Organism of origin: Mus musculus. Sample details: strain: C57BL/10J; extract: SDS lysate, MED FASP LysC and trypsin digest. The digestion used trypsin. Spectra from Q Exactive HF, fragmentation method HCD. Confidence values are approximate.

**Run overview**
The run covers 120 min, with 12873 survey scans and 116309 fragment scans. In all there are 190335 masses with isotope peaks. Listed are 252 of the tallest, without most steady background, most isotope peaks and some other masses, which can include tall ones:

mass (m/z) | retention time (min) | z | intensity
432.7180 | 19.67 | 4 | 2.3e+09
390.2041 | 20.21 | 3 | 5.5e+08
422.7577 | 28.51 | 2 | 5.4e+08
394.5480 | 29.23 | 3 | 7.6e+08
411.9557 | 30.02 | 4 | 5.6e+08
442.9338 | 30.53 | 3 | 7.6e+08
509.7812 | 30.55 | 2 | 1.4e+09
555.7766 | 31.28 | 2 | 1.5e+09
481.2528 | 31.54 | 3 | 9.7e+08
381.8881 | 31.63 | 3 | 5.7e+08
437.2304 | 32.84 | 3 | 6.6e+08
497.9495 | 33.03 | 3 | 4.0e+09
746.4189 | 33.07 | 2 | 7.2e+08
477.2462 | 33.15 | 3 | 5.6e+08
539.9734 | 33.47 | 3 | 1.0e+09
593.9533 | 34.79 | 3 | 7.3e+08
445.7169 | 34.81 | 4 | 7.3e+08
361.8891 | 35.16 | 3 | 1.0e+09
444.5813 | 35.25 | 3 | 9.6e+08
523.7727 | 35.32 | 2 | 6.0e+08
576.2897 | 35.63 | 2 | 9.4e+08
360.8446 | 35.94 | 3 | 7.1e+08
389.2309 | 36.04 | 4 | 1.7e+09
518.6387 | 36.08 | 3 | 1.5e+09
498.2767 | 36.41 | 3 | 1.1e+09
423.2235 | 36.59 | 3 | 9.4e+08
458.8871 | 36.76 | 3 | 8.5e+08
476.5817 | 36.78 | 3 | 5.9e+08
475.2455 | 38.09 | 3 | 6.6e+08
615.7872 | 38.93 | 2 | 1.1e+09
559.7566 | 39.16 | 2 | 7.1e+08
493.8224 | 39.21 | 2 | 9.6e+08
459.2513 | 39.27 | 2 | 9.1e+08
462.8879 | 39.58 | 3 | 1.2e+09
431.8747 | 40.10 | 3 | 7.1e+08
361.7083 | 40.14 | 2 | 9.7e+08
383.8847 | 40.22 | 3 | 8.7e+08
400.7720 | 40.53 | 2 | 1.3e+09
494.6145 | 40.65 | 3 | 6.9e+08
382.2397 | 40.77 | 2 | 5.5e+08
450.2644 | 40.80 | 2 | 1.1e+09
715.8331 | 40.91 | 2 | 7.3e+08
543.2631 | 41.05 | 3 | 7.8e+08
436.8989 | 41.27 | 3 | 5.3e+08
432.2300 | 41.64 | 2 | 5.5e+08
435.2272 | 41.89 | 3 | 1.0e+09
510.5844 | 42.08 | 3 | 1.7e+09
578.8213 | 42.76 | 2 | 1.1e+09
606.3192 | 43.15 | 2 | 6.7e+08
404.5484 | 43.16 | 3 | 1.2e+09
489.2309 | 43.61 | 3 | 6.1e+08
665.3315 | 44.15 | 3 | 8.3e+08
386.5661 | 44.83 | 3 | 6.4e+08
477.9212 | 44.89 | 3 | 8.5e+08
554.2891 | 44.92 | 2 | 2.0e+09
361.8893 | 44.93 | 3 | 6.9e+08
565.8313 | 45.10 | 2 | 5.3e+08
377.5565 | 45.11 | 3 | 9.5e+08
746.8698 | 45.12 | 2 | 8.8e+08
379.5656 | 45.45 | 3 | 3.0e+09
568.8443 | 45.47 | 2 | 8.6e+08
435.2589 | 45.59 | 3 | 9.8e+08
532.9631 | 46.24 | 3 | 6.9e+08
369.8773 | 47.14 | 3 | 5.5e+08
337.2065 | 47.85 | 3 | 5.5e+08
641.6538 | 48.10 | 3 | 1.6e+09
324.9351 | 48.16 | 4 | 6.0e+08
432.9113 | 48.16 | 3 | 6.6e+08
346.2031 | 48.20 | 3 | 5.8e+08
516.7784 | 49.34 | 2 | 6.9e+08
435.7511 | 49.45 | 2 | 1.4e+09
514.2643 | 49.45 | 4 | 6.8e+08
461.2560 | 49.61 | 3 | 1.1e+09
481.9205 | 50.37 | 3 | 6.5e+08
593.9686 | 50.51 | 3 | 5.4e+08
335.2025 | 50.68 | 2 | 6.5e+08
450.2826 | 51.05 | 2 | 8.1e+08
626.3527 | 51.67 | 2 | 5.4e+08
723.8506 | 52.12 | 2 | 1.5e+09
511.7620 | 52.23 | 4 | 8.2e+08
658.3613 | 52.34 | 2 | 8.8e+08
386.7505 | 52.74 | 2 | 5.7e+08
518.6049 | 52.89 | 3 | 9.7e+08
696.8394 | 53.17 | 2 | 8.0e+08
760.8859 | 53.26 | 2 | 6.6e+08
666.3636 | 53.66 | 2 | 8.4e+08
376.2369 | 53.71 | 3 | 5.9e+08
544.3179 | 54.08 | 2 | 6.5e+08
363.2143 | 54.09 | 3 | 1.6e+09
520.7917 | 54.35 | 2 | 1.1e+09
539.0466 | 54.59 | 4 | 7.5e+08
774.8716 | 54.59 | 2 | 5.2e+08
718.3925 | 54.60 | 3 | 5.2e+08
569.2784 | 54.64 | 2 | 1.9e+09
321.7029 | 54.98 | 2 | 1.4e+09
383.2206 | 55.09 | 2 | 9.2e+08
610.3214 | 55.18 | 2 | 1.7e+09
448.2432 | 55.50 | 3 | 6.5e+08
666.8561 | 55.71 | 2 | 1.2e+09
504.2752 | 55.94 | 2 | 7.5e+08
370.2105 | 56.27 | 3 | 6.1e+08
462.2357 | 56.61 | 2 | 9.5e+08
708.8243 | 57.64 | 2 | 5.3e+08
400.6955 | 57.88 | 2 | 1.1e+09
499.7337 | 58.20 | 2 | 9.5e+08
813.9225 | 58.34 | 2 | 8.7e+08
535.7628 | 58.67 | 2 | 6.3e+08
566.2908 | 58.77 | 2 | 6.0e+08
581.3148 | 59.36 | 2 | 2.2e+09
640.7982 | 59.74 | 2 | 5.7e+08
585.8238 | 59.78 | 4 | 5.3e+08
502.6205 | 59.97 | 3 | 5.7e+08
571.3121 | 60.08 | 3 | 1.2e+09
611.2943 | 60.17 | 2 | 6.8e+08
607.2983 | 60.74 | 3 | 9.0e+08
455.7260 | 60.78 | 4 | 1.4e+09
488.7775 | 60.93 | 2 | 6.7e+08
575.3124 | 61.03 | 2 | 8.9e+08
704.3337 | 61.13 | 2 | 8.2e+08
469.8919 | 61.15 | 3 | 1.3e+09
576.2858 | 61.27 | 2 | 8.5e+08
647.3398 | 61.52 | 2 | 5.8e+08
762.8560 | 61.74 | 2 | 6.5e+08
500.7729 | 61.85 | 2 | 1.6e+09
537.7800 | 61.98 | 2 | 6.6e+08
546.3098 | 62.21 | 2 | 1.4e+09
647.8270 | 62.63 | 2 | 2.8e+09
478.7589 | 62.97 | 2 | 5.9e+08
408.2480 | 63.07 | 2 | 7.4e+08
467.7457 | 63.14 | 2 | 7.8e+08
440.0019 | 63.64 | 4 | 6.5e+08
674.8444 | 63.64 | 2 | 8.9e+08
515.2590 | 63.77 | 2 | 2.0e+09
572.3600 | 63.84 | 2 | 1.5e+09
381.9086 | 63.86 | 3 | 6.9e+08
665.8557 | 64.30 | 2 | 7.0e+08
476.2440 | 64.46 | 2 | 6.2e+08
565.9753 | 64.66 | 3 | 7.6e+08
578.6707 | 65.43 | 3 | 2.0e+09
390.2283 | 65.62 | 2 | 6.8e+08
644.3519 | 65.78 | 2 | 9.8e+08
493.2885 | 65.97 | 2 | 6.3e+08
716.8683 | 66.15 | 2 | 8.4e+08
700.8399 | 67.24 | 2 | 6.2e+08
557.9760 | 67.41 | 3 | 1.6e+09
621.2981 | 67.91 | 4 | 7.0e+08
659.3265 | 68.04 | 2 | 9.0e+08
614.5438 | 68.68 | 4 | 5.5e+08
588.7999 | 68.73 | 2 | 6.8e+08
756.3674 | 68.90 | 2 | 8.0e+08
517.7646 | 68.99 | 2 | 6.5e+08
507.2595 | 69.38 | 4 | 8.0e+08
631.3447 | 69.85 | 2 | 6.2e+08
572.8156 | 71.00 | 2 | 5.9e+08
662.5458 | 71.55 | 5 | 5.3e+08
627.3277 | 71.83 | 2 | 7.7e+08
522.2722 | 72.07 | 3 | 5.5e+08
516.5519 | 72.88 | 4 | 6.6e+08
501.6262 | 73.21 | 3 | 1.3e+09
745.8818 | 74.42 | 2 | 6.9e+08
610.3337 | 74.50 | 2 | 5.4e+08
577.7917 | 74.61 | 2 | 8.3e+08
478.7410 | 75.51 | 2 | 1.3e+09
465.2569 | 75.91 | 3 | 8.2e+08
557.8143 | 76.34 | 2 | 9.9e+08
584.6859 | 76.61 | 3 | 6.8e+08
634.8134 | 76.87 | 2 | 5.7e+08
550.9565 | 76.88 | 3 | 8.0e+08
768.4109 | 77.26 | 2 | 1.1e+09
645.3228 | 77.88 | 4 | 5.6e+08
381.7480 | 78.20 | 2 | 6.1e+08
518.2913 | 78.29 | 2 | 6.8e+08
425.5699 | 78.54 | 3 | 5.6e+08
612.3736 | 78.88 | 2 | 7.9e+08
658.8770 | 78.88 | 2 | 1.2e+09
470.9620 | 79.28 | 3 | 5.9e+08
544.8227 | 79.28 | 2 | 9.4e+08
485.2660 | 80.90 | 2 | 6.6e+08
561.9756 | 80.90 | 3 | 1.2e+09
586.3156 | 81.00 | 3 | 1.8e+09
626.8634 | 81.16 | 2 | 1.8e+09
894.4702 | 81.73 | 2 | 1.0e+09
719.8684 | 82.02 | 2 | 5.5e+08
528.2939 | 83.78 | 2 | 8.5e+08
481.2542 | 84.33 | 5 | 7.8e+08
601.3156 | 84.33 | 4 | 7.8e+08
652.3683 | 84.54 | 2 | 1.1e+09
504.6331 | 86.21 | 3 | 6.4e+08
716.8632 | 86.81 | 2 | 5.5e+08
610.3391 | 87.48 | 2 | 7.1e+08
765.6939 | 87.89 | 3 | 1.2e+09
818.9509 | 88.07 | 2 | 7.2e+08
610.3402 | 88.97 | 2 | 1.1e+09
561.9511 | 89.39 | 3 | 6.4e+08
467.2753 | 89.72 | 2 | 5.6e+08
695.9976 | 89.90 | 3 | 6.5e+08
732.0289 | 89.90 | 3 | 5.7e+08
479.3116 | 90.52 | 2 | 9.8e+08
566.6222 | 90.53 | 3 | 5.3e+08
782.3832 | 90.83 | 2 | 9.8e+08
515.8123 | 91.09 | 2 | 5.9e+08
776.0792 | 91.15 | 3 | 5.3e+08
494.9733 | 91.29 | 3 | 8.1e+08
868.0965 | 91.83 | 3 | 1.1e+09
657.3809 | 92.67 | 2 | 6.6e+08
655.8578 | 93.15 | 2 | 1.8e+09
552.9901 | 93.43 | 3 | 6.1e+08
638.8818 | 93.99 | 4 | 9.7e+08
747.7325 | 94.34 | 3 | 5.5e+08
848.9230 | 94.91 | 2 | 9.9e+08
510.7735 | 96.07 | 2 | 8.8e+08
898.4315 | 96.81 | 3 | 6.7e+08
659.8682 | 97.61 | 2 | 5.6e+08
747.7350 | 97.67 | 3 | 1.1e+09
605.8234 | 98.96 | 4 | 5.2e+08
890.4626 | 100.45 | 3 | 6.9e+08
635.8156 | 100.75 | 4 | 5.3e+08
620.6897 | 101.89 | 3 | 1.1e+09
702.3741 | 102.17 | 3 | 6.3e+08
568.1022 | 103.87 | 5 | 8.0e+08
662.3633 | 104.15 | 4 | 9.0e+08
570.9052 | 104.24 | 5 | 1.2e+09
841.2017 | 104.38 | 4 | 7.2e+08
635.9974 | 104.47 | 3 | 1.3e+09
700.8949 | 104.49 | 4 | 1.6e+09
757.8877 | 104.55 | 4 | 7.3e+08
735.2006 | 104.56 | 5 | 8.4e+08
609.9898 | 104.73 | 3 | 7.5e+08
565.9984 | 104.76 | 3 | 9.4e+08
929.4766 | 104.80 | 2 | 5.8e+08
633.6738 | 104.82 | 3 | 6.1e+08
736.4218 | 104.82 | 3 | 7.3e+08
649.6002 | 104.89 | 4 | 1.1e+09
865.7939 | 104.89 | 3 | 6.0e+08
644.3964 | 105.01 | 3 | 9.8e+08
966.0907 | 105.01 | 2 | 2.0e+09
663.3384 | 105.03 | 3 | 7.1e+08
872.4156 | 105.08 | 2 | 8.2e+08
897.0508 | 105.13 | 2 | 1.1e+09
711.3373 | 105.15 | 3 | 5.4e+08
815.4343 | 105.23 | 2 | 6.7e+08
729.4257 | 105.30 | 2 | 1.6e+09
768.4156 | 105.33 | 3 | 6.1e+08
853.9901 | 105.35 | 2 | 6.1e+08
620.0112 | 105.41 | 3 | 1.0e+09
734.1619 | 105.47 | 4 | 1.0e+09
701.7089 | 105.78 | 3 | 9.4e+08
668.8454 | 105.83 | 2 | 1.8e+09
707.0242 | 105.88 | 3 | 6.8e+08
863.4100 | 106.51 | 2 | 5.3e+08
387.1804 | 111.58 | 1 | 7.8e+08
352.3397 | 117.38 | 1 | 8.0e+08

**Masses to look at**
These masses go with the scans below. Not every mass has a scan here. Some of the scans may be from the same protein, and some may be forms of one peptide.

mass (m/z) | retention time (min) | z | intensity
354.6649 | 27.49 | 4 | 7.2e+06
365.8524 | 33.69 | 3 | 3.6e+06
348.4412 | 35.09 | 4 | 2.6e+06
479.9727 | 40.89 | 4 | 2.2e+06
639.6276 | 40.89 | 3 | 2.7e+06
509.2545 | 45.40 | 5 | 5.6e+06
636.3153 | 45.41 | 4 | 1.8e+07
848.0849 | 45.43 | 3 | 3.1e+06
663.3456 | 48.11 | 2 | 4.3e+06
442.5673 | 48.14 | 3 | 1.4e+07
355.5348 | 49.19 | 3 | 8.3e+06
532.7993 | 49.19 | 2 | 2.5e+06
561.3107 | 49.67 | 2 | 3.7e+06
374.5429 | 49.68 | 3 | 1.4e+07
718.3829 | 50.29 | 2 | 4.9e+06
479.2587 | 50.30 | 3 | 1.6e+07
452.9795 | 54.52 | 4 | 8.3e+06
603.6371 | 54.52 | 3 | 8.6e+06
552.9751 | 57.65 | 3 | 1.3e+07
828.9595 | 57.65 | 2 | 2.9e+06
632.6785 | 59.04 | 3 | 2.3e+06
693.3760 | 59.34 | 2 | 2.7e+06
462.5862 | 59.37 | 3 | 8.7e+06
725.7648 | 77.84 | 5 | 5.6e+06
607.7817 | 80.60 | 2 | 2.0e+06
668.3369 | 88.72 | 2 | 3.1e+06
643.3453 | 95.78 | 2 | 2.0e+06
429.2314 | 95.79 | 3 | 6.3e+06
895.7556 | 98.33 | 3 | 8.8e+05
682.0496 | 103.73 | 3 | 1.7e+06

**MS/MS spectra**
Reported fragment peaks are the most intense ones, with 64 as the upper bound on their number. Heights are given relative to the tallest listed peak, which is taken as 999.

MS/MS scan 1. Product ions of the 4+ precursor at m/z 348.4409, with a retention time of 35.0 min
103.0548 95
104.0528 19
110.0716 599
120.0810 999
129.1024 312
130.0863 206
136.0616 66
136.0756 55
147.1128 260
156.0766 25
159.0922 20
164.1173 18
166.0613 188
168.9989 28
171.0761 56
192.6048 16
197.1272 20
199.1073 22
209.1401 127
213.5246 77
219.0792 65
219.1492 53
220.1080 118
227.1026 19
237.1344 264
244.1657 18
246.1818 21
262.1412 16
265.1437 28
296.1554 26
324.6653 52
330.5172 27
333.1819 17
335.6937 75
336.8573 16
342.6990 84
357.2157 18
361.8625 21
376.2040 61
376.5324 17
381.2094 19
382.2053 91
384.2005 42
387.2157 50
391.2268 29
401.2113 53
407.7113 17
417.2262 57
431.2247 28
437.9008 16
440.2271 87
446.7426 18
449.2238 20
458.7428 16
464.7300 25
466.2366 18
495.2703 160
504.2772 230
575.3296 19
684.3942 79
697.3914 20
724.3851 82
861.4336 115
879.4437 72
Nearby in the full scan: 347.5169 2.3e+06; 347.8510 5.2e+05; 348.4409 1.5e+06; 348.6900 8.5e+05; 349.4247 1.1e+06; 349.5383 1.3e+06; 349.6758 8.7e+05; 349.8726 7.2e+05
Leading candidate: FVHPEMRPLHK
Confidence: 90%
Fragment assignments:
| m/z | ion |
|---|---|
| 104.05 | imm(M) |
| 110.07 | imm(H) |
| 120.08 | imm(F) |
| 129.10 | y1-H2O+ |
| 130.09 | y1-NH3+ |
| 147.11 | y1+ |
| 192.60 | b3++ |
| 199.11 | int PE-CO |
| 209.14 | int VH-CO |
| 219.15 | a2+ |
| 227.10 | int PE |
| 237.13 | int VH |
| 382.21 | y9+++ |
| 384.20 | b3+ |
| 391.23 | y6++ |
| 446.74 | y7-H2O++ |
| 449.22 | b7++ |
| 495.27 | y8-H2O++ |
| 504.28 | y8++ |

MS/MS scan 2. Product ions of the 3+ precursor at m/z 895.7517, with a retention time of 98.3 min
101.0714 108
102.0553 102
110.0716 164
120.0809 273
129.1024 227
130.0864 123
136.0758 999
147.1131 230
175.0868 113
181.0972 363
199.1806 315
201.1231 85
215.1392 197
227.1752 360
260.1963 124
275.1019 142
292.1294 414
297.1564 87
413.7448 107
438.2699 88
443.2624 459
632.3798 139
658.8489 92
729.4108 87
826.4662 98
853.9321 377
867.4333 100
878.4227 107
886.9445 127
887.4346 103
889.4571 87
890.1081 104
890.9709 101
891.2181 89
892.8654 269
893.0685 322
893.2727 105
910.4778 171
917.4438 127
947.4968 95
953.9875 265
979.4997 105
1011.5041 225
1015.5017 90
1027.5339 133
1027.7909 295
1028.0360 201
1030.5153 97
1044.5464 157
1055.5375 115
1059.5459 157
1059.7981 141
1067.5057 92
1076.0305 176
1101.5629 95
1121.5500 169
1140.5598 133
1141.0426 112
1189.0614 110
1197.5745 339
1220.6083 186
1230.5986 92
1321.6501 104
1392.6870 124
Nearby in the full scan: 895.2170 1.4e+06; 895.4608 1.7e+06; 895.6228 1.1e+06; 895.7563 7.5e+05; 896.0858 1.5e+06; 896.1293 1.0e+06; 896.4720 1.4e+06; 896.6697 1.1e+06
Leading candidate: YQNEEDSLGGSLATVCDINREMLK
Confidence: 90%
Fragment assignments:
| m/z | ion |
|---|---|
| 101.07 | imm(Q) |
| 102.06 | imm(E) |
| 129.10 | y1-H2O+ |
| 130.09 | y1-NH3+ |
| 136.08 | imm(Y) |
| 147.11 | y1+ |
| 260.20 | y2+ |
| 275.10 | b2-NH3+ |
| 292.13 | b2+ |
| 853.93 | y16++ |
| 910.48 | y17++ |
| 953.99 | y18++ |
| 1011.50 | y19++ |
| 1067.51 | y20-NH3++ |
| 1076.03 | y20++ |
| 1121.55 | y9+ |
| 1140.56 | y21++ |
| 1189.06 | y22-NH3++ |
| 1197.57 | y22++ |
| 1220.61 | y10+ |
| 1321.65 | y11+ |
| 1392.69 | y12+ |

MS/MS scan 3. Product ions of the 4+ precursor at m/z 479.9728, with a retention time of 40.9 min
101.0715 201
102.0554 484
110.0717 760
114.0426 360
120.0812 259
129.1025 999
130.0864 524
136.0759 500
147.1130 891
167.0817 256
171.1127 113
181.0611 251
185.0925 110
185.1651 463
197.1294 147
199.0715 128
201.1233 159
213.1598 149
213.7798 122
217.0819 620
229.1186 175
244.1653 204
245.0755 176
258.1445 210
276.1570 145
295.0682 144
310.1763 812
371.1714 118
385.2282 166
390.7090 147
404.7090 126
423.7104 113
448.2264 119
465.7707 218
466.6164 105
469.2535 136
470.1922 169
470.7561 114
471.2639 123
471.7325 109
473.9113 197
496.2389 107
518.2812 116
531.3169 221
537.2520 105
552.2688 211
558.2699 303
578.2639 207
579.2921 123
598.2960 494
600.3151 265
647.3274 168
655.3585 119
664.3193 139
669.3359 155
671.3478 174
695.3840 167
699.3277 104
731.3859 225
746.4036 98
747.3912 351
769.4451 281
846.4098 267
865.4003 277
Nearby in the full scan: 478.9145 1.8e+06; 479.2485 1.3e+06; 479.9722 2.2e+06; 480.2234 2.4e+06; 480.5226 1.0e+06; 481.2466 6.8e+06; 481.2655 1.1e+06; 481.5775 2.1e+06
Leading candidate: DESVARADAHSMELEEK
Confidence: 99%
Fragment assignments:
| m/z | ion |
|---|---|
| 102.06 | imm(E) |
| 110.07 | imm(H) |
| 129.10 | y1-H2O+ |
| 130.09 | y1-NH3+ |
| 147.11 | y1+ |
| 217.08 | a2+ |
| 245.08 | b2+ |
| 258.14 | y2-H2O+ |
| 276.16 | y2+ |
| 496.24 | y13+++ |
| 518.28 | y4+ |
| 537.25 | y9++ |
| 558.27 | y15+++ |
| 647.33 | y5+ |
| 699.33 | y12-H2O++ |
| 865.40 | y7+ |

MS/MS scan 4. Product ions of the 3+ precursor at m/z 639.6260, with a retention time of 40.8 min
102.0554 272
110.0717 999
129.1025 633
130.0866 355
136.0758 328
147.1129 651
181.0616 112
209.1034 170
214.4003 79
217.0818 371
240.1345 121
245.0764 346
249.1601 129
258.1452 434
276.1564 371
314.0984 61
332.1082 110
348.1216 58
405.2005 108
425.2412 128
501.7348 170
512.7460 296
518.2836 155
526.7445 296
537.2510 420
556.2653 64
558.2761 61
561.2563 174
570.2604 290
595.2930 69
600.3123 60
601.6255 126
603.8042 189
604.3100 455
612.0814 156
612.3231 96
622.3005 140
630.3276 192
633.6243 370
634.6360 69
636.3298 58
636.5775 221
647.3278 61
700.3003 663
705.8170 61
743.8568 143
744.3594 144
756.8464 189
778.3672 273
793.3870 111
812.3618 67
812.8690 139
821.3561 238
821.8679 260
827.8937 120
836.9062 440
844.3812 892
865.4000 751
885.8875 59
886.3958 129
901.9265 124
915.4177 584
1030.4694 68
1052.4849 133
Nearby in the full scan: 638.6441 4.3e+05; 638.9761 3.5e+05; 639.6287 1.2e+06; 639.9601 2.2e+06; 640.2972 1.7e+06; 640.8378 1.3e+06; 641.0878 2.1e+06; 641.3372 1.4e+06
Same neutral mass as scan 3, at another charge and at about the same time. Shared peaks include that scan's b2+, y1+, y2+, y4+, y5+, y7+, y9++ and y15+++.
Leading candidate: DESVARADAHSMELEEK
Confidence: 99%
Fragment assignments:
| m/z | ion |
|---|---|
| 102.06 | imm(E) |
| 110.07 | imm(H) |
| 129.10 | y1-H2O+ |
| 130.09 | y1-NH3+ |
| 147.11 | y1+ |
| 209.10 | int AH |
| 217.08 | a2+ |
| 245.08 | b2+ |
| 258.15 | y2-H2O+ |
| 276.16 | y2+ |
| 314.10 | b3-H2O+ |
| 332.11 | b3+ |
| 348.12 | int SME |
| 405.20 | y3+ |
| 501.73 | y8++ |
| 518.28 | y4+ |
| 526.74 | b10++ |
| 537.25 | y9++ |
| 558.28 | y15+++ |
| 561.26 | b11-H2O++ |
| 570.26 | b11++ |
| 633.62 | prec-H2O+++ |
| 647.33 | y5+ |
| 700.30 | b13++ |
| 743.86 | y13++ |
| 744.36 | y13++ 13C |
| 756.85 | b14++ |
| 778.37 | y6+ |
| 793.39 | y14++ |
| 812.36 | b15-H2O++ |
| 821.36 | b15++ |
| 827.89 | y15-H2O++ |
| 836.91 | y15++ |
| 844.38 | b8+ |
| 865.40 | y7+ |
| 885.89 | b16++ |
| 915.42 | b9+ |
| 1052.48 | b10+ |

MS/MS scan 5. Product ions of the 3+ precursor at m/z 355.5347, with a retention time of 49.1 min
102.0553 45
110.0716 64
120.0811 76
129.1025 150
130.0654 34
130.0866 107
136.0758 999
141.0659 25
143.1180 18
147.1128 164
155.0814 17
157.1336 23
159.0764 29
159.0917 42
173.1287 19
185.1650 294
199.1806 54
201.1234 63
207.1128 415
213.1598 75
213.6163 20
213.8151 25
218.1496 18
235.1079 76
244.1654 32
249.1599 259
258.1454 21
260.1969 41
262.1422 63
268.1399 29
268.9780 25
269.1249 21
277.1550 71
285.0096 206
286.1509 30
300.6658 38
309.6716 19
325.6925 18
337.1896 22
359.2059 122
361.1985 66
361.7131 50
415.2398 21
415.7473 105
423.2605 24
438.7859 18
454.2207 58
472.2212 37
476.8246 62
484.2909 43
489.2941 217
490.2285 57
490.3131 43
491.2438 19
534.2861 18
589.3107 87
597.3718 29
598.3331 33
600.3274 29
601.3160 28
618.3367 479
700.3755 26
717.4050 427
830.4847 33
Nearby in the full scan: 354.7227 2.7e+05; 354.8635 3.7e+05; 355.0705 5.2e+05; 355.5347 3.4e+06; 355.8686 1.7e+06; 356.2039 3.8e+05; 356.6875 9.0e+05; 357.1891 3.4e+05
Leading candidate: AYIVEWRK
Confidence: 99%
Fragment assignments:
| m/z | ion |
|---|---|
| 102.06 | imm(E) |
| 129.10 | y1-H2O+ |
| 130.09 | y1-NH3+ |
| 136.08 | imm(Y) |
| 147.11 | y1+ |
| 159.09 | imm(W) |
| 185.17 | int IV-CO |
| 207.11 | a2+ |
| 213.16 | int IV |
| 235.11 | b2+ |
| 249.16 | int YI-CO |
| 277.16 | int YI |
| 300.67 | y4-H2O++ |
| 309.67 | y4++ |
| 359.21 | y5++ |
| 415.75 | y6++ |
| 489.29 | y3+ |
| 600.33 | y4-H2O+ |
| 618.34 | y4+ |
| 700.38 | y5-NH3+ |
| 717.41 | y5+ |
| 830.48 | y6+ |

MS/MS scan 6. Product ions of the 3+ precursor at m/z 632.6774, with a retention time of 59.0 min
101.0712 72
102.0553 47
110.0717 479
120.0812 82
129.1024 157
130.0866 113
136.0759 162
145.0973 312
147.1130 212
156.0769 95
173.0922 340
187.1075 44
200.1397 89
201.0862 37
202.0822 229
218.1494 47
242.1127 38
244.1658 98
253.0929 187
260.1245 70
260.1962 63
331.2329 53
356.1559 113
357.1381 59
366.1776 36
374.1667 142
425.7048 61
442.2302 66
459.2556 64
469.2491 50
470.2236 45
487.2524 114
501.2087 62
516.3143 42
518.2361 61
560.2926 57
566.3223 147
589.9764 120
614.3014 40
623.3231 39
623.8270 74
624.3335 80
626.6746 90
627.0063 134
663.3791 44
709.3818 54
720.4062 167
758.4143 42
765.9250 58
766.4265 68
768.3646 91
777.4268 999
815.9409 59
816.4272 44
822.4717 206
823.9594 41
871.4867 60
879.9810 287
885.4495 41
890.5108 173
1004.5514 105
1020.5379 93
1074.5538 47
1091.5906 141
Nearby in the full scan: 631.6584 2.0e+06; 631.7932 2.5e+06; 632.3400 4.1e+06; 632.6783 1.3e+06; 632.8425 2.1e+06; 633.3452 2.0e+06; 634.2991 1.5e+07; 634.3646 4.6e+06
Leading candidate: HDLLLARTIGDRMGEAK
Confidence: 90%
Fragment assignments:
| m/z | ion |
|---|---|
| 102.06 | imm(E) |
| 110.07 | imm(H) |
| 129.10 | y1-H2O+ |
| 130.09 | y1-NH3+ |
| 147.11 | y1+ |
| 200.14 | y2-H2O+ |
| 218.15 | y2+ |
| 253.09 | b2+ |
| 366.18 | b3+ |
| 626.67 | prec-H2O+++ |
| 627.01 | prec-NH3+++ |
| 663.38 | b6+ |
| 709.38 | y13++ |
| 765.93 | y14++ |
| 766.43 | y14++ 13C |
| 822.47 | y15++ |
| 879.98 | y16++ |

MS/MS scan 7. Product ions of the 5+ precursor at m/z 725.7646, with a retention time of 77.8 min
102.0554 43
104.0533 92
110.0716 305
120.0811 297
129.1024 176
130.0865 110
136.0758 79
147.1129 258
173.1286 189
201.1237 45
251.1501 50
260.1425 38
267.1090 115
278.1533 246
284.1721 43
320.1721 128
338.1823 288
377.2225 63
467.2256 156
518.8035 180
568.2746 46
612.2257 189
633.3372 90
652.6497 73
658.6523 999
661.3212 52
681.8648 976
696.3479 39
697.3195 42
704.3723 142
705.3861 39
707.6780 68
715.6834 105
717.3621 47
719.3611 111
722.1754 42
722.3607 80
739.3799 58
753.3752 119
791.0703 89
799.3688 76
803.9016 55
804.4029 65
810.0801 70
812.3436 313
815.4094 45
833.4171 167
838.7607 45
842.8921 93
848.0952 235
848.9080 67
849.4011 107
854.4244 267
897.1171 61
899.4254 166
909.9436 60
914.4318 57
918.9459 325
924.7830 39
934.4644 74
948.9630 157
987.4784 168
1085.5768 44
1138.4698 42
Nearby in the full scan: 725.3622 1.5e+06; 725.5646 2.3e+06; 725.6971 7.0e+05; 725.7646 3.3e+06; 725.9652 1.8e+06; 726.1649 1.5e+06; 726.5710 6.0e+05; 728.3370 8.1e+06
Leading candidate: ELGDRAAQGRAYGNLGNTHYLLGNFTEATTFHK selected as M+2
Confidence: 85%
Fragment assignments:
| m/z | ion |
|---|---|
| 102.06 | a1+ |
| 110.07 | imm(H) |
| 120.08 | imm(F) |
| 129.10 | y1-H2O+ |
| 130.09 | y1-NH3+ |
| 136.08 | imm(Y) |
| 147.11 | y1+ |
| 284.17 | y2+ |
| 633.34 | y5+ |
| 661.32 | b19+++ |
| 704.37 | y6+ |
| 715.68 | b20+++ |
| 753.38 | b21+++ |
| 791.07 | b22+++ |
| 810.08 | b23+++ |
| 815.41 | b16++ |
| 833.42 | y7+ |
| 848.10 | b24+++ |
| 897.12 | b25+++ |
| 934.46 | y8+ |

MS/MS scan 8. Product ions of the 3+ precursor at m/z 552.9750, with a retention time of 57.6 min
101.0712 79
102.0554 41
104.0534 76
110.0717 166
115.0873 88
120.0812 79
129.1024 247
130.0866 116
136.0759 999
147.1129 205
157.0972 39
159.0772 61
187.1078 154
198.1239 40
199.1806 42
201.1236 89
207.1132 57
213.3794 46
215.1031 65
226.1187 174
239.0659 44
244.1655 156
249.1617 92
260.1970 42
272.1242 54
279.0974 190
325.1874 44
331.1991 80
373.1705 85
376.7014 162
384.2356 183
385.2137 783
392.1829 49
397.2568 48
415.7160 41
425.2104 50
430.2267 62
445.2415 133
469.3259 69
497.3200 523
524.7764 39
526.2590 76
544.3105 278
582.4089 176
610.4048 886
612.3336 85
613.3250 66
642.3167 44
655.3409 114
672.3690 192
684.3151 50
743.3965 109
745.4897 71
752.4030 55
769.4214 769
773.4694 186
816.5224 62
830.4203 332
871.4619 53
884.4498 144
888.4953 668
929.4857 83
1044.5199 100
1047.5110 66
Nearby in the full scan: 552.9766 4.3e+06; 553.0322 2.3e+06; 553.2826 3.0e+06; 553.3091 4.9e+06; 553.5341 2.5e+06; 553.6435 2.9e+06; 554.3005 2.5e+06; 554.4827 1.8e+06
Leading candidate: RQVLLYDPQVNSPK
Confidence: 99%
Fragment assignments:
| m/z | ion |
|---|---|
| 101.07 | imm(Q) |
| 129.10 | y1-H2O+ |
| 130.09 | y1-NH3+ |
| 136.08 | imm(Y) |
| 147.11 | y1+ |
| 157.10 | y3-H2O++ |
| 198.12 | int PQ-CO |
| 226.12 | int PQ |
| 244.17 | y2+ |
| 249.16 | b4++ |
| 279.10 | int YD |
| 325.19 | int PQV |
| 331.20 | y3+ |
| 376.70 | y7-NH3++ |
| 384.24 | b3+ |
| 385.21 | y7++ |
| 392.18 | int LYD |
| 445.24 | y4+ |
| 469.33 | a4+ |
| 497.32 | b4+ |
| 526.26 | int PQVNS |
| 544.31 | y5+ |
| 582.41 | a5+ |
| 610.40 | b5+ |
| 655.34 | y6-NH3+ |
| 672.37 | y6+ |
| 769.42 | y7+ |
| 773.47 | b6+ |
| 871.46 | b7-NH3+ |
| 884.45 | y8+ |
| 888.50 | b7+ |
| 1047.51 | y9+ |

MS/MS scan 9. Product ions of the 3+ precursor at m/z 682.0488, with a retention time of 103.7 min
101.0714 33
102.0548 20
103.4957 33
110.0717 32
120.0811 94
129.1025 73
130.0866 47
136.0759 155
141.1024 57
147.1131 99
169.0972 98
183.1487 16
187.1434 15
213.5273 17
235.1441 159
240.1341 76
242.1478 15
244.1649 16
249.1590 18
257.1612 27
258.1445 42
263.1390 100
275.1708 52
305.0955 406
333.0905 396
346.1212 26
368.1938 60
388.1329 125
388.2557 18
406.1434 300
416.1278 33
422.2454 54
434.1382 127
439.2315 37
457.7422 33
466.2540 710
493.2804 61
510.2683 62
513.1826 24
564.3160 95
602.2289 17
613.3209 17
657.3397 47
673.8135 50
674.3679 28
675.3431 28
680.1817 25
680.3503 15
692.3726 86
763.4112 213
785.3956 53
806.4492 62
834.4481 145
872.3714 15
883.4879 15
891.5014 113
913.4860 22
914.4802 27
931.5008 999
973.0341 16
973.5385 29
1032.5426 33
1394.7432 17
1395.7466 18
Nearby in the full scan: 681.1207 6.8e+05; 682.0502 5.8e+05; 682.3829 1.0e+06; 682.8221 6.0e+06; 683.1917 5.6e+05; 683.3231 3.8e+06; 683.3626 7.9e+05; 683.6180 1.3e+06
Leading candidate: VYLGPPRLFQELQDLQK
Confidence: 90%
Fragment assignments:
| m/z | ion |
|---|---|
| 101.07 | imm(Q) |
| 102.05 | imm(E) |
| 120.08 | imm(F) |
| 129.10 | y1-H2O+ |
| 130.09 | y1-NH3+ |
| 136.08 | imm(Y) |
| 147.11 | y1+ |
| 235.14 | a2+ |
| 257.16 | y2-H2O+ |
| 258.14 | y2-NH3+ |
| 263.14 | b2+ |
| 275.17 | y2+ |
| 388.26 | y3+ |
| 806.45 | y13++ |
| 891.50 | y15++ |
| 973.03 | y16++ |
| 973.54 | y16++ 13C |

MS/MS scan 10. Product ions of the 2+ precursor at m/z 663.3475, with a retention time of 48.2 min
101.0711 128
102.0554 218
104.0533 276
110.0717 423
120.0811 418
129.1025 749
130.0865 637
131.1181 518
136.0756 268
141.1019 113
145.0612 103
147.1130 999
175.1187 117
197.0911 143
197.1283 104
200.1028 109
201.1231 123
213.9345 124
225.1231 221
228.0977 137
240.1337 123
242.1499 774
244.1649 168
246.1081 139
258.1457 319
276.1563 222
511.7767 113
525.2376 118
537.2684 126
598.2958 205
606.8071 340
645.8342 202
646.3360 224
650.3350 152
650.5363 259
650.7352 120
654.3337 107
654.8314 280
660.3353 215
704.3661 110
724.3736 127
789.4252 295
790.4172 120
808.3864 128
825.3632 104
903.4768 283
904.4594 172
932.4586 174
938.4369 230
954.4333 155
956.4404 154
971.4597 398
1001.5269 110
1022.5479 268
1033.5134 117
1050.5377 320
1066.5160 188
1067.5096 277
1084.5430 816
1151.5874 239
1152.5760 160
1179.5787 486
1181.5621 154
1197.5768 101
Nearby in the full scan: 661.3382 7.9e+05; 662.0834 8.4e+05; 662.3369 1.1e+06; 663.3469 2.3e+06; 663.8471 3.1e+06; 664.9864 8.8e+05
Leading candidate: LQIYRDNFEK
Confidence: 99%
Fragment assignments:
| m/z | ion |
|---|---|
| 101.07 | imm(Q) |
| 102.06 | imm(E) |
| 120.08 | imm(F) |
| 129.10 | y1-H2O+ |
| 130.09 | y1-NH3+ |
| 136.08 | imm(Y) |
| 147.11 | y1+ |
| 225.12 | b2-NH3+ |
| 242.15 | b2+ |
| 258.15 | y2-H2O+ |
| 276.16 | y2+ |
| 537.27 | y4+ |
| 598.30 | y9-NH3++ |
| 606.81 | y9++ |
| 654.83 | prec-NH3++ |
| 789.43 | b6+ |
| 903.48 | b7+ |
| 954.43 | y7-NH3+ |
| 971.46 | y7+ |
| 1022.55 | a8+ |
| 1033.51 | b8-NH3+ |
| 1050.54 | b8+ |
| 1067.51 | y8-NH3+ |
| 1084.54 | y8+ |
| 1151.59 | a9+ |
| 1179.58 | b9+ |

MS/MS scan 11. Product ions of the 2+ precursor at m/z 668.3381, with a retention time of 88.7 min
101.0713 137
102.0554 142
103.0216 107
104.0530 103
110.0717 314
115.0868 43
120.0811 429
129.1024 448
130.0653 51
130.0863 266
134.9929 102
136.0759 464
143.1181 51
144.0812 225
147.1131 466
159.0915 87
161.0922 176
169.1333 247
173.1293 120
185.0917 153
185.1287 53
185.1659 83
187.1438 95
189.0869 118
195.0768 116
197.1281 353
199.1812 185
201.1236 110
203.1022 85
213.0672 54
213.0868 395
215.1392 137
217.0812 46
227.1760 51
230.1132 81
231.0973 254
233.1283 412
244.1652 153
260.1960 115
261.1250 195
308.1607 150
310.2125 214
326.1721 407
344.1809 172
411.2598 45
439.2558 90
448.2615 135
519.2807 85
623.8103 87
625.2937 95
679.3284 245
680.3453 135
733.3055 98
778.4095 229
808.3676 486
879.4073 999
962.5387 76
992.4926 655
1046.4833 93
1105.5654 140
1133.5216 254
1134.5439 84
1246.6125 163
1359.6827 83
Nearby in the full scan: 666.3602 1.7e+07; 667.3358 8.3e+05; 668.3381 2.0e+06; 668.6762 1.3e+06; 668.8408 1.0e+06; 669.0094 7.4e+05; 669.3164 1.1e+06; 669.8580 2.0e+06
Leading candidate: ETILAECQGMIK
Confidence: 99%
Fragment assignments:
| m/z | ion |
|---|---|
| 101.07 | imm(Q) |
| 102.06 | a1+ |
| 104.05 | imm(M) |
| 129.10 | y1-H2O+ |
| 130.09 | y1-NH3+ |
| 147.11 | y1+ |
| 185.13 | int LA |
| 187.14 | int TI-CO |
| 197.13 | int TI-H2O |
| 199.18 | int IL-CO |
| 203.10 | a2+ |
| 213.09 | b2-H2O+ |
| 215.14 | int TI |
| 227.18 | int IL |
| 231.10 | b2+ |
| 260.20 | y2+ |
| 326.17 | b3-H2O+ |
| 344.18 | b3+ |
| 439.26 | b4-H2O+ |
| 448.26 | y4+ |
| 679.33 | y6+ |
| 808.37 | y7+ |
| 879.41 | y8+ |
| 992.49 | y9+ |
| 1105.57 | y10+ |

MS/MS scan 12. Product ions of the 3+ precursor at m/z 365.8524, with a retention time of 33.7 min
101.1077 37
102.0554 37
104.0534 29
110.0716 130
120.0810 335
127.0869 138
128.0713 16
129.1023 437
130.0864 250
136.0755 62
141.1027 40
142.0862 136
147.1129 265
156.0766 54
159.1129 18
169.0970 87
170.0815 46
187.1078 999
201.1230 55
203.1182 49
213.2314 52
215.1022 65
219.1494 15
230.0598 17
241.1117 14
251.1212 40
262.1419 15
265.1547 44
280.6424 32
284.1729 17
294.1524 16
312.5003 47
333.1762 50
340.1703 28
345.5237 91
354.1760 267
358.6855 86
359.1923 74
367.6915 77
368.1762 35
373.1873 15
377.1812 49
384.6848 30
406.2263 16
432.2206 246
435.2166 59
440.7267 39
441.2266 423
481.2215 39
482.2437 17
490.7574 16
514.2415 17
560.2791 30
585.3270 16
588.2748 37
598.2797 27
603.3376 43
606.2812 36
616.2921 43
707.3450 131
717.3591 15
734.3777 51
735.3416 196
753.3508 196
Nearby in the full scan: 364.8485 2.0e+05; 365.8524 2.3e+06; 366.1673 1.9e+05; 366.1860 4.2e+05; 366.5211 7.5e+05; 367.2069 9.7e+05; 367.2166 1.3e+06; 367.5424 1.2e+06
Leading candidate: DVFMRYHK
Confidence: 99%
Fragment assignments:
| m/z | ion |
|---|---|
| 101.11 | imm(K) |
| 104.05 | imm(M) |
| 110.07 | imm(H) |
| 120.08 | imm(F) |
| 129.10 | y1-H2O+ |
| 130.09 | y1-NH3+ |
| 136.08 | imm(Y) |
| 147.11 | y1+ |
| 187.11 | a2+ |
| 215.10 | b2+ |
| 284.17 | y2+ |
| 367.69 | y5++ |
| 435.22 | int FMR |
| 441.23 | y6++ |
| 482.24 | y7-NH3++ |
| 490.76 | y7++ |
| 585.33 | y4-H2O+ |
| 588.27 | int MRYH |
| 598.28 | int FMRY |
| 603.34 | y4+ |
| 717.36 | y5-NH3+ |
| 734.38 | y5+ |

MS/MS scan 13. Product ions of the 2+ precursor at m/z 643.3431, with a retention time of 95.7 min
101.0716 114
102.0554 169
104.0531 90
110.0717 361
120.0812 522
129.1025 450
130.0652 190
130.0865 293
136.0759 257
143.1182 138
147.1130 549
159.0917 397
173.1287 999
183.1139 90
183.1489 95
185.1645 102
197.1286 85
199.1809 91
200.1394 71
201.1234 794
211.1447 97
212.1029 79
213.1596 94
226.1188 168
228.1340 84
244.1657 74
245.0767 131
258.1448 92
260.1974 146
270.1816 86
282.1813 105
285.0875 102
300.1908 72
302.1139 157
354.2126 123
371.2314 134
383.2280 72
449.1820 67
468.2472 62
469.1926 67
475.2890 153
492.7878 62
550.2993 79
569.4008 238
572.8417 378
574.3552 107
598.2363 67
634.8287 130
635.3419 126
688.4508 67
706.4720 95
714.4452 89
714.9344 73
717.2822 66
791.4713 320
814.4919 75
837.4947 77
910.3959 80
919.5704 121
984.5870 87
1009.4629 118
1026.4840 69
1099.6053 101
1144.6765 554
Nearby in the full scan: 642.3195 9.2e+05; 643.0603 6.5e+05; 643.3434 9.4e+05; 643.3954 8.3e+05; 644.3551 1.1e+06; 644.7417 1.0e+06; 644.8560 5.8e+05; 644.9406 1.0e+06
Leading candidate: WDFMHPIVLK
Confidence: 99%
Fragment assignments:
| m/z | ion |
|---|---|
| 104.05 | imm(M) |
| 110.07 | imm(H) |
| 120.08 | imm(F) |
| 129.10 | y1-H2O+ |
| 130.09 | y1-NH3+ |
| 147.11 | y1+ |
| 159.09 | imm(W) |
| 260.20 | y2+ |
| 302.11 | b2+ |
| 449.18 | b3+ |
| 492.79 | y8++ |
| 550.30 | y9++ |
| 569.40 | y5+ |
| 634.83 | prec-NH3++ |
| 706.47 | y6+ |
| 717.28 | b5+ |
| 837.49 | y7+ |
| 984.59 | y8+ |
| 1026.48 | b8+ |
| 1099.61 | y9+ |
Further peaks fit a co-eluting peptide: SLVTVLGIPQKPIITGYK/3 at m/z 643.06, with b2+ 201.12, b3+ 300.19, y4+ 468.25, y7+ 791.47, y10+ 1144.68

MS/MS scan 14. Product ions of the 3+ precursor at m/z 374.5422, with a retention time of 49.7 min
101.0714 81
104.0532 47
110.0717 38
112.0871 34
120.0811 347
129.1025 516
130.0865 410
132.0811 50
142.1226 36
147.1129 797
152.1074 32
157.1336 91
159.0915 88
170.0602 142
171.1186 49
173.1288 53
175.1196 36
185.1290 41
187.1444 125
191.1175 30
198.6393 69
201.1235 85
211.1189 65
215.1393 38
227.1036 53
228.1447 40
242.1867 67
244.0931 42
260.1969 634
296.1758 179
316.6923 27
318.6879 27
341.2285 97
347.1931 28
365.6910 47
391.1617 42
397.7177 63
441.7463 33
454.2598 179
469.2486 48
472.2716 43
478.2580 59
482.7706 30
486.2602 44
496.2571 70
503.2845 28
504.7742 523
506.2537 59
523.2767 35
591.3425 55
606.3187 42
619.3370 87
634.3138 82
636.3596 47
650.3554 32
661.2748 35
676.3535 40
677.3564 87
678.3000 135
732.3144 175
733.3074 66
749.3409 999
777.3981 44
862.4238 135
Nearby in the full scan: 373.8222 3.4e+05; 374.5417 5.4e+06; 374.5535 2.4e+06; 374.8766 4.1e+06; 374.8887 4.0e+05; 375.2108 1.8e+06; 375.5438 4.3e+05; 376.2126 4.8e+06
Leading candidate: LARMFQDIK
Confidence: 99%
Fragment assignments:
| m/z | ion |
|---|---|
| 101.07 | imm(Q) |
| 104.05 | imm(M) |
| 112.09 | imm(R-NH3) |
| 120.08 | imm(F) |
| 129.10 | y1-H2O+ |
| 130.09 | y1-NH3+ |
| 147.11 | y1+ |
| 157.13 | a2+ |
| 171.12 | b3++ |
| 185.13 | b2+ |
| 228.14 | int AR |
| 242.19 | y2-H2O+ |
| 244.09 | int QD |
| 260.20 | y2+ |
| 341.23 | b3+ |
| 365.69 | b6-NH3++ |
| 391.16 | int FQD |
| 454.26 | b4-H2O+ |
| 469.25 | y7++ |
| 472.27 | b4+ |
| 486.26 | y4-NH3+ |
| 496.26 | y8-NH3++ |
| 503.28 | y4+ |
| 504.77 | y8++ |
| 506.25 | int ARMF |
| 591.34 | a5+ |
| 619.34 | b5+ |
| 650.36 | y5+ |
| 862.42 | b7+ |

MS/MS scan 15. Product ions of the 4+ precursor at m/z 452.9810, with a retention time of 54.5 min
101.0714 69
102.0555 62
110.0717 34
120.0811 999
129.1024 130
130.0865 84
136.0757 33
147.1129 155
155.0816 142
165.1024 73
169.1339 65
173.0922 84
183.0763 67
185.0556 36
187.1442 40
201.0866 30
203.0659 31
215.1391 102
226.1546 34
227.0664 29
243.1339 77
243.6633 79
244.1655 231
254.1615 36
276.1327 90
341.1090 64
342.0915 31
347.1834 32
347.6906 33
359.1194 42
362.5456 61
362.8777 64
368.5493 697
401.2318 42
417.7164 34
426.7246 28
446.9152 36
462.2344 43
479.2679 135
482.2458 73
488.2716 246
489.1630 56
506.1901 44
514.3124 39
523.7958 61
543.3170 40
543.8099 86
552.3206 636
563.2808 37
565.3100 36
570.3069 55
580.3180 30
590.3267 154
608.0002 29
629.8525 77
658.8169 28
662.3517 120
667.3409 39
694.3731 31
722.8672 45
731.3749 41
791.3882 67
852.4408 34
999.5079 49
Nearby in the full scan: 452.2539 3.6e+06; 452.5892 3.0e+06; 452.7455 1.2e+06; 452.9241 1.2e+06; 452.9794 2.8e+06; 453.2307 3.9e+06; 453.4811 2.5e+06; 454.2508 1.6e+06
Leading candidate: EAFQDDPRFLTARDK
Confidence: 90%
Fragment assignments:
| m/z | ion |
|---|---|
| 101.07 | imm(Q) |
| 102.06 | a1+ |
| 120.08 | imm(F) |
| 129.10 | y1-H2O+ |
| 130.09 | y1-NH3+ |
| 147.11 | y1+ |
| 173.09 | a2+ |
| 183.08 | b2-H2O+ |
| 187.14 | int LT-CO |
| 201.09 | b2+ |
| 215.14 | int LT |
| 254.16 | int PR |
| 276.13 | int FQ |
| 359.12 | int QDD |
| 368.55 | y9+++ |
| 401.23 | int PRF |
| 506.19 | int FQDD |
| 514.31 | int PRFL |
| 543.32 | y9-H2O++ |
| 543.81 | y9-NH3++ |
| 552.32 | y9++ |
| 590.33 | y5+ |
| 667.34 | y11++ |
| 722.87 | y12-NH3++ |
| 731.37 | y12++ |

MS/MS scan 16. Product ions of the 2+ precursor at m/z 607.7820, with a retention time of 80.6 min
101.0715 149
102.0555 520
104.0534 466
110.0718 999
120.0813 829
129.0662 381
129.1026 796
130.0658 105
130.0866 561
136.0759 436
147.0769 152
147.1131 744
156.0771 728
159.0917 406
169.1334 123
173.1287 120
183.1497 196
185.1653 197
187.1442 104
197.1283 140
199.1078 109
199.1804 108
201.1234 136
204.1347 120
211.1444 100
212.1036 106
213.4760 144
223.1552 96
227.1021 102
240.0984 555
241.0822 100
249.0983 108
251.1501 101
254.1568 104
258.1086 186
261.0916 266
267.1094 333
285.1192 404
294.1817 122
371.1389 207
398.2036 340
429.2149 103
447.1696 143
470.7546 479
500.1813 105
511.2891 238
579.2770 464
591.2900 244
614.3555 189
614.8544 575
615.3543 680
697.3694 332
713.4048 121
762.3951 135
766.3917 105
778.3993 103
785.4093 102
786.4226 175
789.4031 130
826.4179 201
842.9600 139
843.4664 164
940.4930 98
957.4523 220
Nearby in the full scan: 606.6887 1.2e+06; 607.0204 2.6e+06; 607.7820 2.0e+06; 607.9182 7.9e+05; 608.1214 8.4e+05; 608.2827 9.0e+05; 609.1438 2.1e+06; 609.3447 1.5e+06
Leading candidate: EQMEWLIEH
Confidence: 99%
Fragment assignments:
| m/z | ion |
|---|---|
| 101.07 | imm(Q) |
| 102.06 | a1+ |
| 104.05 | imm(M) |
| 110.07 | imm(H) |
| 156.08 | y1+ |
| 159.09 | imm(W) |
| 240.10 | b2-H2O+ |
| 241.08 | b2-NH3+ |
| 258.11 | b2+ |
| 267.11 | y2-H2O+ |
| 285.12 | y2+ |
| 371.14 | b3-H2O+ |
| 398.20 | y3+ |
| 429.21 | int EWL |
| 447.17 | int MEW |
| 500.18 | b4-H2O+ |
| 511.29 | y4+ |
| 697.37 | y5+ |
| 826.42 | y6+ |
| 957.45 | y7+ |

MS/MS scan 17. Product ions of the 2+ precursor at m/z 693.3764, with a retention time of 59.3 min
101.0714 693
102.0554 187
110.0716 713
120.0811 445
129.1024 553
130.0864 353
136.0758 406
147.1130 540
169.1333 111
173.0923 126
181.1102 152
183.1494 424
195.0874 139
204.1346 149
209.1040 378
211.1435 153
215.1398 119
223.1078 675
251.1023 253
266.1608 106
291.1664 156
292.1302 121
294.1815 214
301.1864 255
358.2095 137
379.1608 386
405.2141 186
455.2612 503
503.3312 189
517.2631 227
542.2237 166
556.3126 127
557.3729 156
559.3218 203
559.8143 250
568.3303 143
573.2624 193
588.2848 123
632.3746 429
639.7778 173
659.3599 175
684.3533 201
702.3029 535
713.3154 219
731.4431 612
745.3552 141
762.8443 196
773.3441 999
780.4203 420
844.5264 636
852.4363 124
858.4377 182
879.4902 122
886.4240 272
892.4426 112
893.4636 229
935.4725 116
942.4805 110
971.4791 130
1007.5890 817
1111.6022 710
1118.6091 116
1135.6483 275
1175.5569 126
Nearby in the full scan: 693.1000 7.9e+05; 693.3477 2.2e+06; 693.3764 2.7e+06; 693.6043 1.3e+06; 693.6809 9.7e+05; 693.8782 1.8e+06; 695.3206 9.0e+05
Leading candidate: SYQYLVESIRK
Confidence: 99%
Fragment assignments:
| m/z | ion |
|---|---|
| 101.07 | imm(Q) |
| 102.06 | imm(E) |
| 129.10 | y1-H2O+ |
| 130.09 | y1-NH3+ |
| 136.08 | imm(Y) |
| 147.11 | y1+ |
| 223.11 | a2+ |
| 251.10 | b2+ |
| 379.16 | b3+ |
| 405.21 | int QYL |
| 503.33 | y4+ |
| 542.22 | b4+ |
| 559.32 | y9-H2O++ |
| 559.81 | y9-NH3++ |
| 568.33 | y9++ |
| 632.37 | y5+ |
| 731.44 | y6+ |
| 844.53 | y7+ |
| 1007.59 | y8+ |
| 1135.65 | y9+ |

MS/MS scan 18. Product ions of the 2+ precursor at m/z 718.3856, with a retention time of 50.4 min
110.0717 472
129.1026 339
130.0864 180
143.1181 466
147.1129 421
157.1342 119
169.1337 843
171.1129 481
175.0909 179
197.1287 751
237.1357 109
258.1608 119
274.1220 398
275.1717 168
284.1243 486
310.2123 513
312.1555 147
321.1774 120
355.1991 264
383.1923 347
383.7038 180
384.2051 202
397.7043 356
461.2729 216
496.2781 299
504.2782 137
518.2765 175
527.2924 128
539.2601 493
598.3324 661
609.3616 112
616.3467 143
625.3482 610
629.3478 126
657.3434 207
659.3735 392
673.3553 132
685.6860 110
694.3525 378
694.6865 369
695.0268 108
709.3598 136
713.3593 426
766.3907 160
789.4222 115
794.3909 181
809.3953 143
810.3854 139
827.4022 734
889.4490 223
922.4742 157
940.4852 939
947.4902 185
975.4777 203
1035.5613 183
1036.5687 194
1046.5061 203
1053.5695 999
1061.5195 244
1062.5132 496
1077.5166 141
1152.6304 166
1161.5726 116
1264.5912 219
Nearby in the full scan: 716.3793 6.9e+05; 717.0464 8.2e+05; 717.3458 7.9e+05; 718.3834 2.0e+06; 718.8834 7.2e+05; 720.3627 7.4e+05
Leading candidate: ADPVLLNNHSNLK selected as M+1
Confidence: 85%
Fragment assignments:
| m/z | ion |
|---|---|
| 110.07 | imm(H) |
| 129.10 | y1-H2O+ |
| 130.09 | y1-NH3+ |
| 147.11 | y1+ |
| 284.12 | b3+ |
| 310.21 | int PVL |
| 312.16 | int DPV |
| 355.20 | a4+ |
| 383.19 | b4+ |
| 461.27 | y4+ |
| 496.28 | b5+ |
| 598.33 | y5+ |
| 609.36 | b6+ |
| 616.35 | y11-NH3++ |
| 809.40 | y7-NH3+ |
| 922.47 | y8-NH3+ |
| 1035.56 | y9-NH3+ |
| 1036.57 | y9-NH3+ 13C |

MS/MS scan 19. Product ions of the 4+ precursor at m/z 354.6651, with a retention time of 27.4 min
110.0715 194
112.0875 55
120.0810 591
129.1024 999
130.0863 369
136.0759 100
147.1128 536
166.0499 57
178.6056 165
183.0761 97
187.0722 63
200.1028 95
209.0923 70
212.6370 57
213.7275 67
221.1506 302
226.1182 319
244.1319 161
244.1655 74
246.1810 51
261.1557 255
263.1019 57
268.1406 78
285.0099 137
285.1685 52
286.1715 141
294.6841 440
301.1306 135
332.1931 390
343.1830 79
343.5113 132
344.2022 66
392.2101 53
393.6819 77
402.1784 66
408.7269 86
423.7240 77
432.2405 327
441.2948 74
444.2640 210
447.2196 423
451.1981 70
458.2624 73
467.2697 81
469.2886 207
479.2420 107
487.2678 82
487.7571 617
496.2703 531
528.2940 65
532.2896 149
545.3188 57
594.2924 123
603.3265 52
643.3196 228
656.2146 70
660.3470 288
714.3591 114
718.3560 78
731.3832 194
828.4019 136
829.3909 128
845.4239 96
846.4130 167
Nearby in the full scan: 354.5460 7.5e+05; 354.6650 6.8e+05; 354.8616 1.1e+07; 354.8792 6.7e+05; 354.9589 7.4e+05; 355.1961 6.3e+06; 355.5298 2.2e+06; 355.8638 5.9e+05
Leading candidate: no reliable match

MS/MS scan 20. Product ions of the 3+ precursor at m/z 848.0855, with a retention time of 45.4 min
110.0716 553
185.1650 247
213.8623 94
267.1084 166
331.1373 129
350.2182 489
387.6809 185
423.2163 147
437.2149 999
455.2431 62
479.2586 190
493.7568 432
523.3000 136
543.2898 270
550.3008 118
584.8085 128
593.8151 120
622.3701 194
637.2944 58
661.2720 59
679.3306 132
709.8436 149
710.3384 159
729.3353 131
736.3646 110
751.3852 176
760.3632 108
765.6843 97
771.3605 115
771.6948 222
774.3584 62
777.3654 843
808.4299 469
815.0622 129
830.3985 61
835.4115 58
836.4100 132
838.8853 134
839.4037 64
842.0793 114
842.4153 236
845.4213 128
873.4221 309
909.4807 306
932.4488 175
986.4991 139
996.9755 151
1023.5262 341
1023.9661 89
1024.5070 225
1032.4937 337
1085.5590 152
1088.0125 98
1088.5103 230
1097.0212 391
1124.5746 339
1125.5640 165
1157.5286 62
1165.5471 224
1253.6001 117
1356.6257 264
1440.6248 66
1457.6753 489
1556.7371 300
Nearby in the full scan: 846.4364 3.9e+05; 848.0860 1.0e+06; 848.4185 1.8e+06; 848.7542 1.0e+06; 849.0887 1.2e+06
Leading candidate: VLHEAEGHIVTCETNTGEVYRGK
Confidence: 99%
Fragment assignments:
| m/z | ion |
|---|---|
| 110.07 | imm(H) |
| 185.17 | a2+ |
| 267.11 | int HE |
| 350.22 | b3+ |
| 437.21 | b8++ |
| 455.24 | y8++ |
| 479.26 | b4+ |
| 493.76 | b9++ |
| 523.30 | y4+ |
| 543.29 | b10++ |
| 550.30 | b5+ |
| 584.81 | b11-H2O++ |
| 593.82 | b11++ |
| 622.37 | y5+ |
| 679.33 | b6+ |
| 709.84 | b13++ |
| 729.34 | y13++ |
| 736.36 | b7+ |
| 760.36 | b14++ |
| 777.37 | y21+++ |
| 808.43 | y7+ |
| 815.06 | y22+++ |
| 835.41 | y15++ |
| 842.08 | prec-H2O+++ |
| 842.42 | prec-NH3+++ |
| 845.42 | a8+ |
| 873.42 | b8+ |
| 909.48 | y8+ |
| 932.45 | y17++ |
| 986.50 | b9+ |
| 996.98 | y18++ |
| 1023.53 | y9+ |
| 1023.97 | y19-NH3++ |
| 1032.49 | y19++ |
| 1085.56 | b10+ |
| 1088.01 | y20-H2O++ |
| 1088.51 | y20-NH3++ |
| 1097.02 | y20++ |
| 1124.57 | y10+ |
| 1165.55 | y21++ |
| 1253.60 | y11+ |
| 1356.63 | y12+ |
| 1440.62 | y13-NH3+ |
| 1457.68 | y13+ |
| 1556.74 | y14+ |

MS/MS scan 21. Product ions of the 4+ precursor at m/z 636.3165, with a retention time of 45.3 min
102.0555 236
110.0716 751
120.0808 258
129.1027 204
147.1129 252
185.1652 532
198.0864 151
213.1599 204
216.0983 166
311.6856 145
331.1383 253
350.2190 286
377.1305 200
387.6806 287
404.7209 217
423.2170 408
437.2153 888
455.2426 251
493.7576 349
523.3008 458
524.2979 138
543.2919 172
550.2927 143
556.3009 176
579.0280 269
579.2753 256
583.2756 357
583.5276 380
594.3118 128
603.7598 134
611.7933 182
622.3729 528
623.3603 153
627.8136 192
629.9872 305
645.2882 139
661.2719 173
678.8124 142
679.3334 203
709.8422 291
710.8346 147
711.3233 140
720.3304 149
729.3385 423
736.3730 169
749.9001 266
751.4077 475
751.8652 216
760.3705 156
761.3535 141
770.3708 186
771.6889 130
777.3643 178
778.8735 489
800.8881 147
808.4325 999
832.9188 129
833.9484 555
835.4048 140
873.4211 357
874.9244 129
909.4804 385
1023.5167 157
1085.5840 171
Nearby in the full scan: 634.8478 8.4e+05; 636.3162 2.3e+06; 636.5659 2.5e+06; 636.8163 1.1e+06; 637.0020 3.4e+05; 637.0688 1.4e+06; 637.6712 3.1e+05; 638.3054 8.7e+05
The same neutral mass as scan 20, in a different charge state and at about the same time. Recurring here: that scan's y5+, y7+, y8+, y8++, y9+, y13++, y15++ and y21+++.
Leading candidate: VLHEAEGHIVTCETNTGEVYRGK
Confidence: 99%
Fragment assignments:
| m/z | ion |
|---|---|
| 102.06 | imm(E) |
| 110.07 | imm(H) |
| 129.10 | y1-H2O+ |
| 147.11 | y1+ |
| 185.17 | a2+ |
| 198.09 | int TN-H2O |
| 213.16 | b2+ |
| 216.10 | int TN |
| 311.69 | y5++ |
| 350.22 | b3+ |
| 404.72 | y7++ |
| 437.22 | b8++ |
| 455.24 | y8++ |
| 493.76 | b9++ |
| 523.30 | y4+ |
| 543.29 | b10++ |
| 550.29 | b5+ |
| 583.28 | y21++++ |
| 583.53 | y21++++ 13C |
| 622.37 | y5+ |
| 678.81 | y12++ |
| 679.33 | b6+ |
| 709.84 | b13++ |
| 720.33 | y13-H2O++ |
| 729.34 | y13++ |
| 736.37 | b7+ |
| 751.41 | y6+ |
| 760.37 | b14++ |
| 770.37 | y14-NH3++ |
| 777.36 | y21+++ |
| 778.87 | y14++ |
| 808.43 | y7+ |
| 835.40 | y15++ |
| 873.42 | b8+ |
| 909.48 | y8+ |
| 1023.52 | y9+ |
| 1085.58 | b10+ |

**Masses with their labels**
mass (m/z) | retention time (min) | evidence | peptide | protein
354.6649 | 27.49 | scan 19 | no label | -
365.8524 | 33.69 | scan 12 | DVFMRYHK | Cul5
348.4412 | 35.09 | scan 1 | FVHPEMRPLHK | Dock3
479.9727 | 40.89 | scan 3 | DESVARADAHSMELEEK | Chgb
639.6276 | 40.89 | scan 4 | DESVARADAHSMELEEK | Chgb
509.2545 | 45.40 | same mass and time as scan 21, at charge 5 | VLHEAEGHIVTCETNTGEVYRGK | Snrpd3
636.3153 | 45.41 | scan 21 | VLHEAEGHIVTCETNTGEVYRGK | Snrpd3
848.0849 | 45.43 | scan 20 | VLHEAEGHIVTCETNTGEVYRGK | Snrpd3
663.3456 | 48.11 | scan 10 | LQIYRDNFEK | Cul5
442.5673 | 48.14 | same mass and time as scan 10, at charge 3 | LQIYRDNFEK | Cul5
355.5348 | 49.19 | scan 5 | AYIVEWRK | Cul5
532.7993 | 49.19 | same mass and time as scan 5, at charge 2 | AYIVEWRK | Cul5
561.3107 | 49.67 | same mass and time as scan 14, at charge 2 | LARMFQDIK | Cul5
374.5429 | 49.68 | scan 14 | LARMFQDIK | Cul5
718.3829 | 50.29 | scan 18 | ADPVLLNNHSNLK selected as M+1 | Cend1
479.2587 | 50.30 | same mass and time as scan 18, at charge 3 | ADPVLLNNHSNLK selected as M+1 | Cend1
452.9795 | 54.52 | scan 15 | EAFQDDPRFLTARDK | Cul5
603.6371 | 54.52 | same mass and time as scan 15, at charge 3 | EAFQDDPRFLTARDK | Cul5
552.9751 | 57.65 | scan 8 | RQVLLYDPQVNSPK | Cul5
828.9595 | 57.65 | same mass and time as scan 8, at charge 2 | RQVLLYDPQVNSPK | Cul5
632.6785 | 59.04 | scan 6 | HDLLLARTIGDRMGEAK | Gpsm1
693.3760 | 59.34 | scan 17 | SYQYLVESIRK | Coq5
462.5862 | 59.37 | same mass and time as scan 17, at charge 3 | SYQYLVESIRK | Coq5
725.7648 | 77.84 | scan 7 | ELGDRAAQGRAYGNLGNTHYLLGNFTEATTFHK selected as M+2 | Gpsm1
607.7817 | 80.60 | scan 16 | EQMEWLIEH | Cul5
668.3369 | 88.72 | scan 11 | ETILAECQGMIK | Cul5
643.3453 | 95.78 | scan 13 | WDFMHPIVLK | Cul5
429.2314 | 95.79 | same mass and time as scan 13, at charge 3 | WDFMHPIVLK | Cul5
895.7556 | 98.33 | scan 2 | YQNEEDSLGGSLATVCDINREMLK | Coq5
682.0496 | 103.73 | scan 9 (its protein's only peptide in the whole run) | VYLGPPRLFQELQDLQK | Arhgef10l (rests on one peptide)

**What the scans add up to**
- Scans 2 and 17: 2 peptides of 2-methoxy-6-polyprenyl-1,4-benzoquinol methylase, mitochondrial (Coq5, Q9CXI0). These scans cover residues 155-178 and 280-290 of its 327 residues.
- Scans 5, 8, 10, 11, 12, 13, 14, 15 and 16: 9 peptides of Cullin-5 (Cul5, Q9D5V5). These scans cover residues 19-28, 92-99, 195-204, 275-286, 357-371, 448-455, 493-501, 645-658 and 755-763 of its 780 residues.
- Scans 6 and 7: 2 peptides of G-protein-signaling modulator 1 (Gpsm1, Q6IR34). These scans cover residues 91-107 and 198-230 of its 673 residues.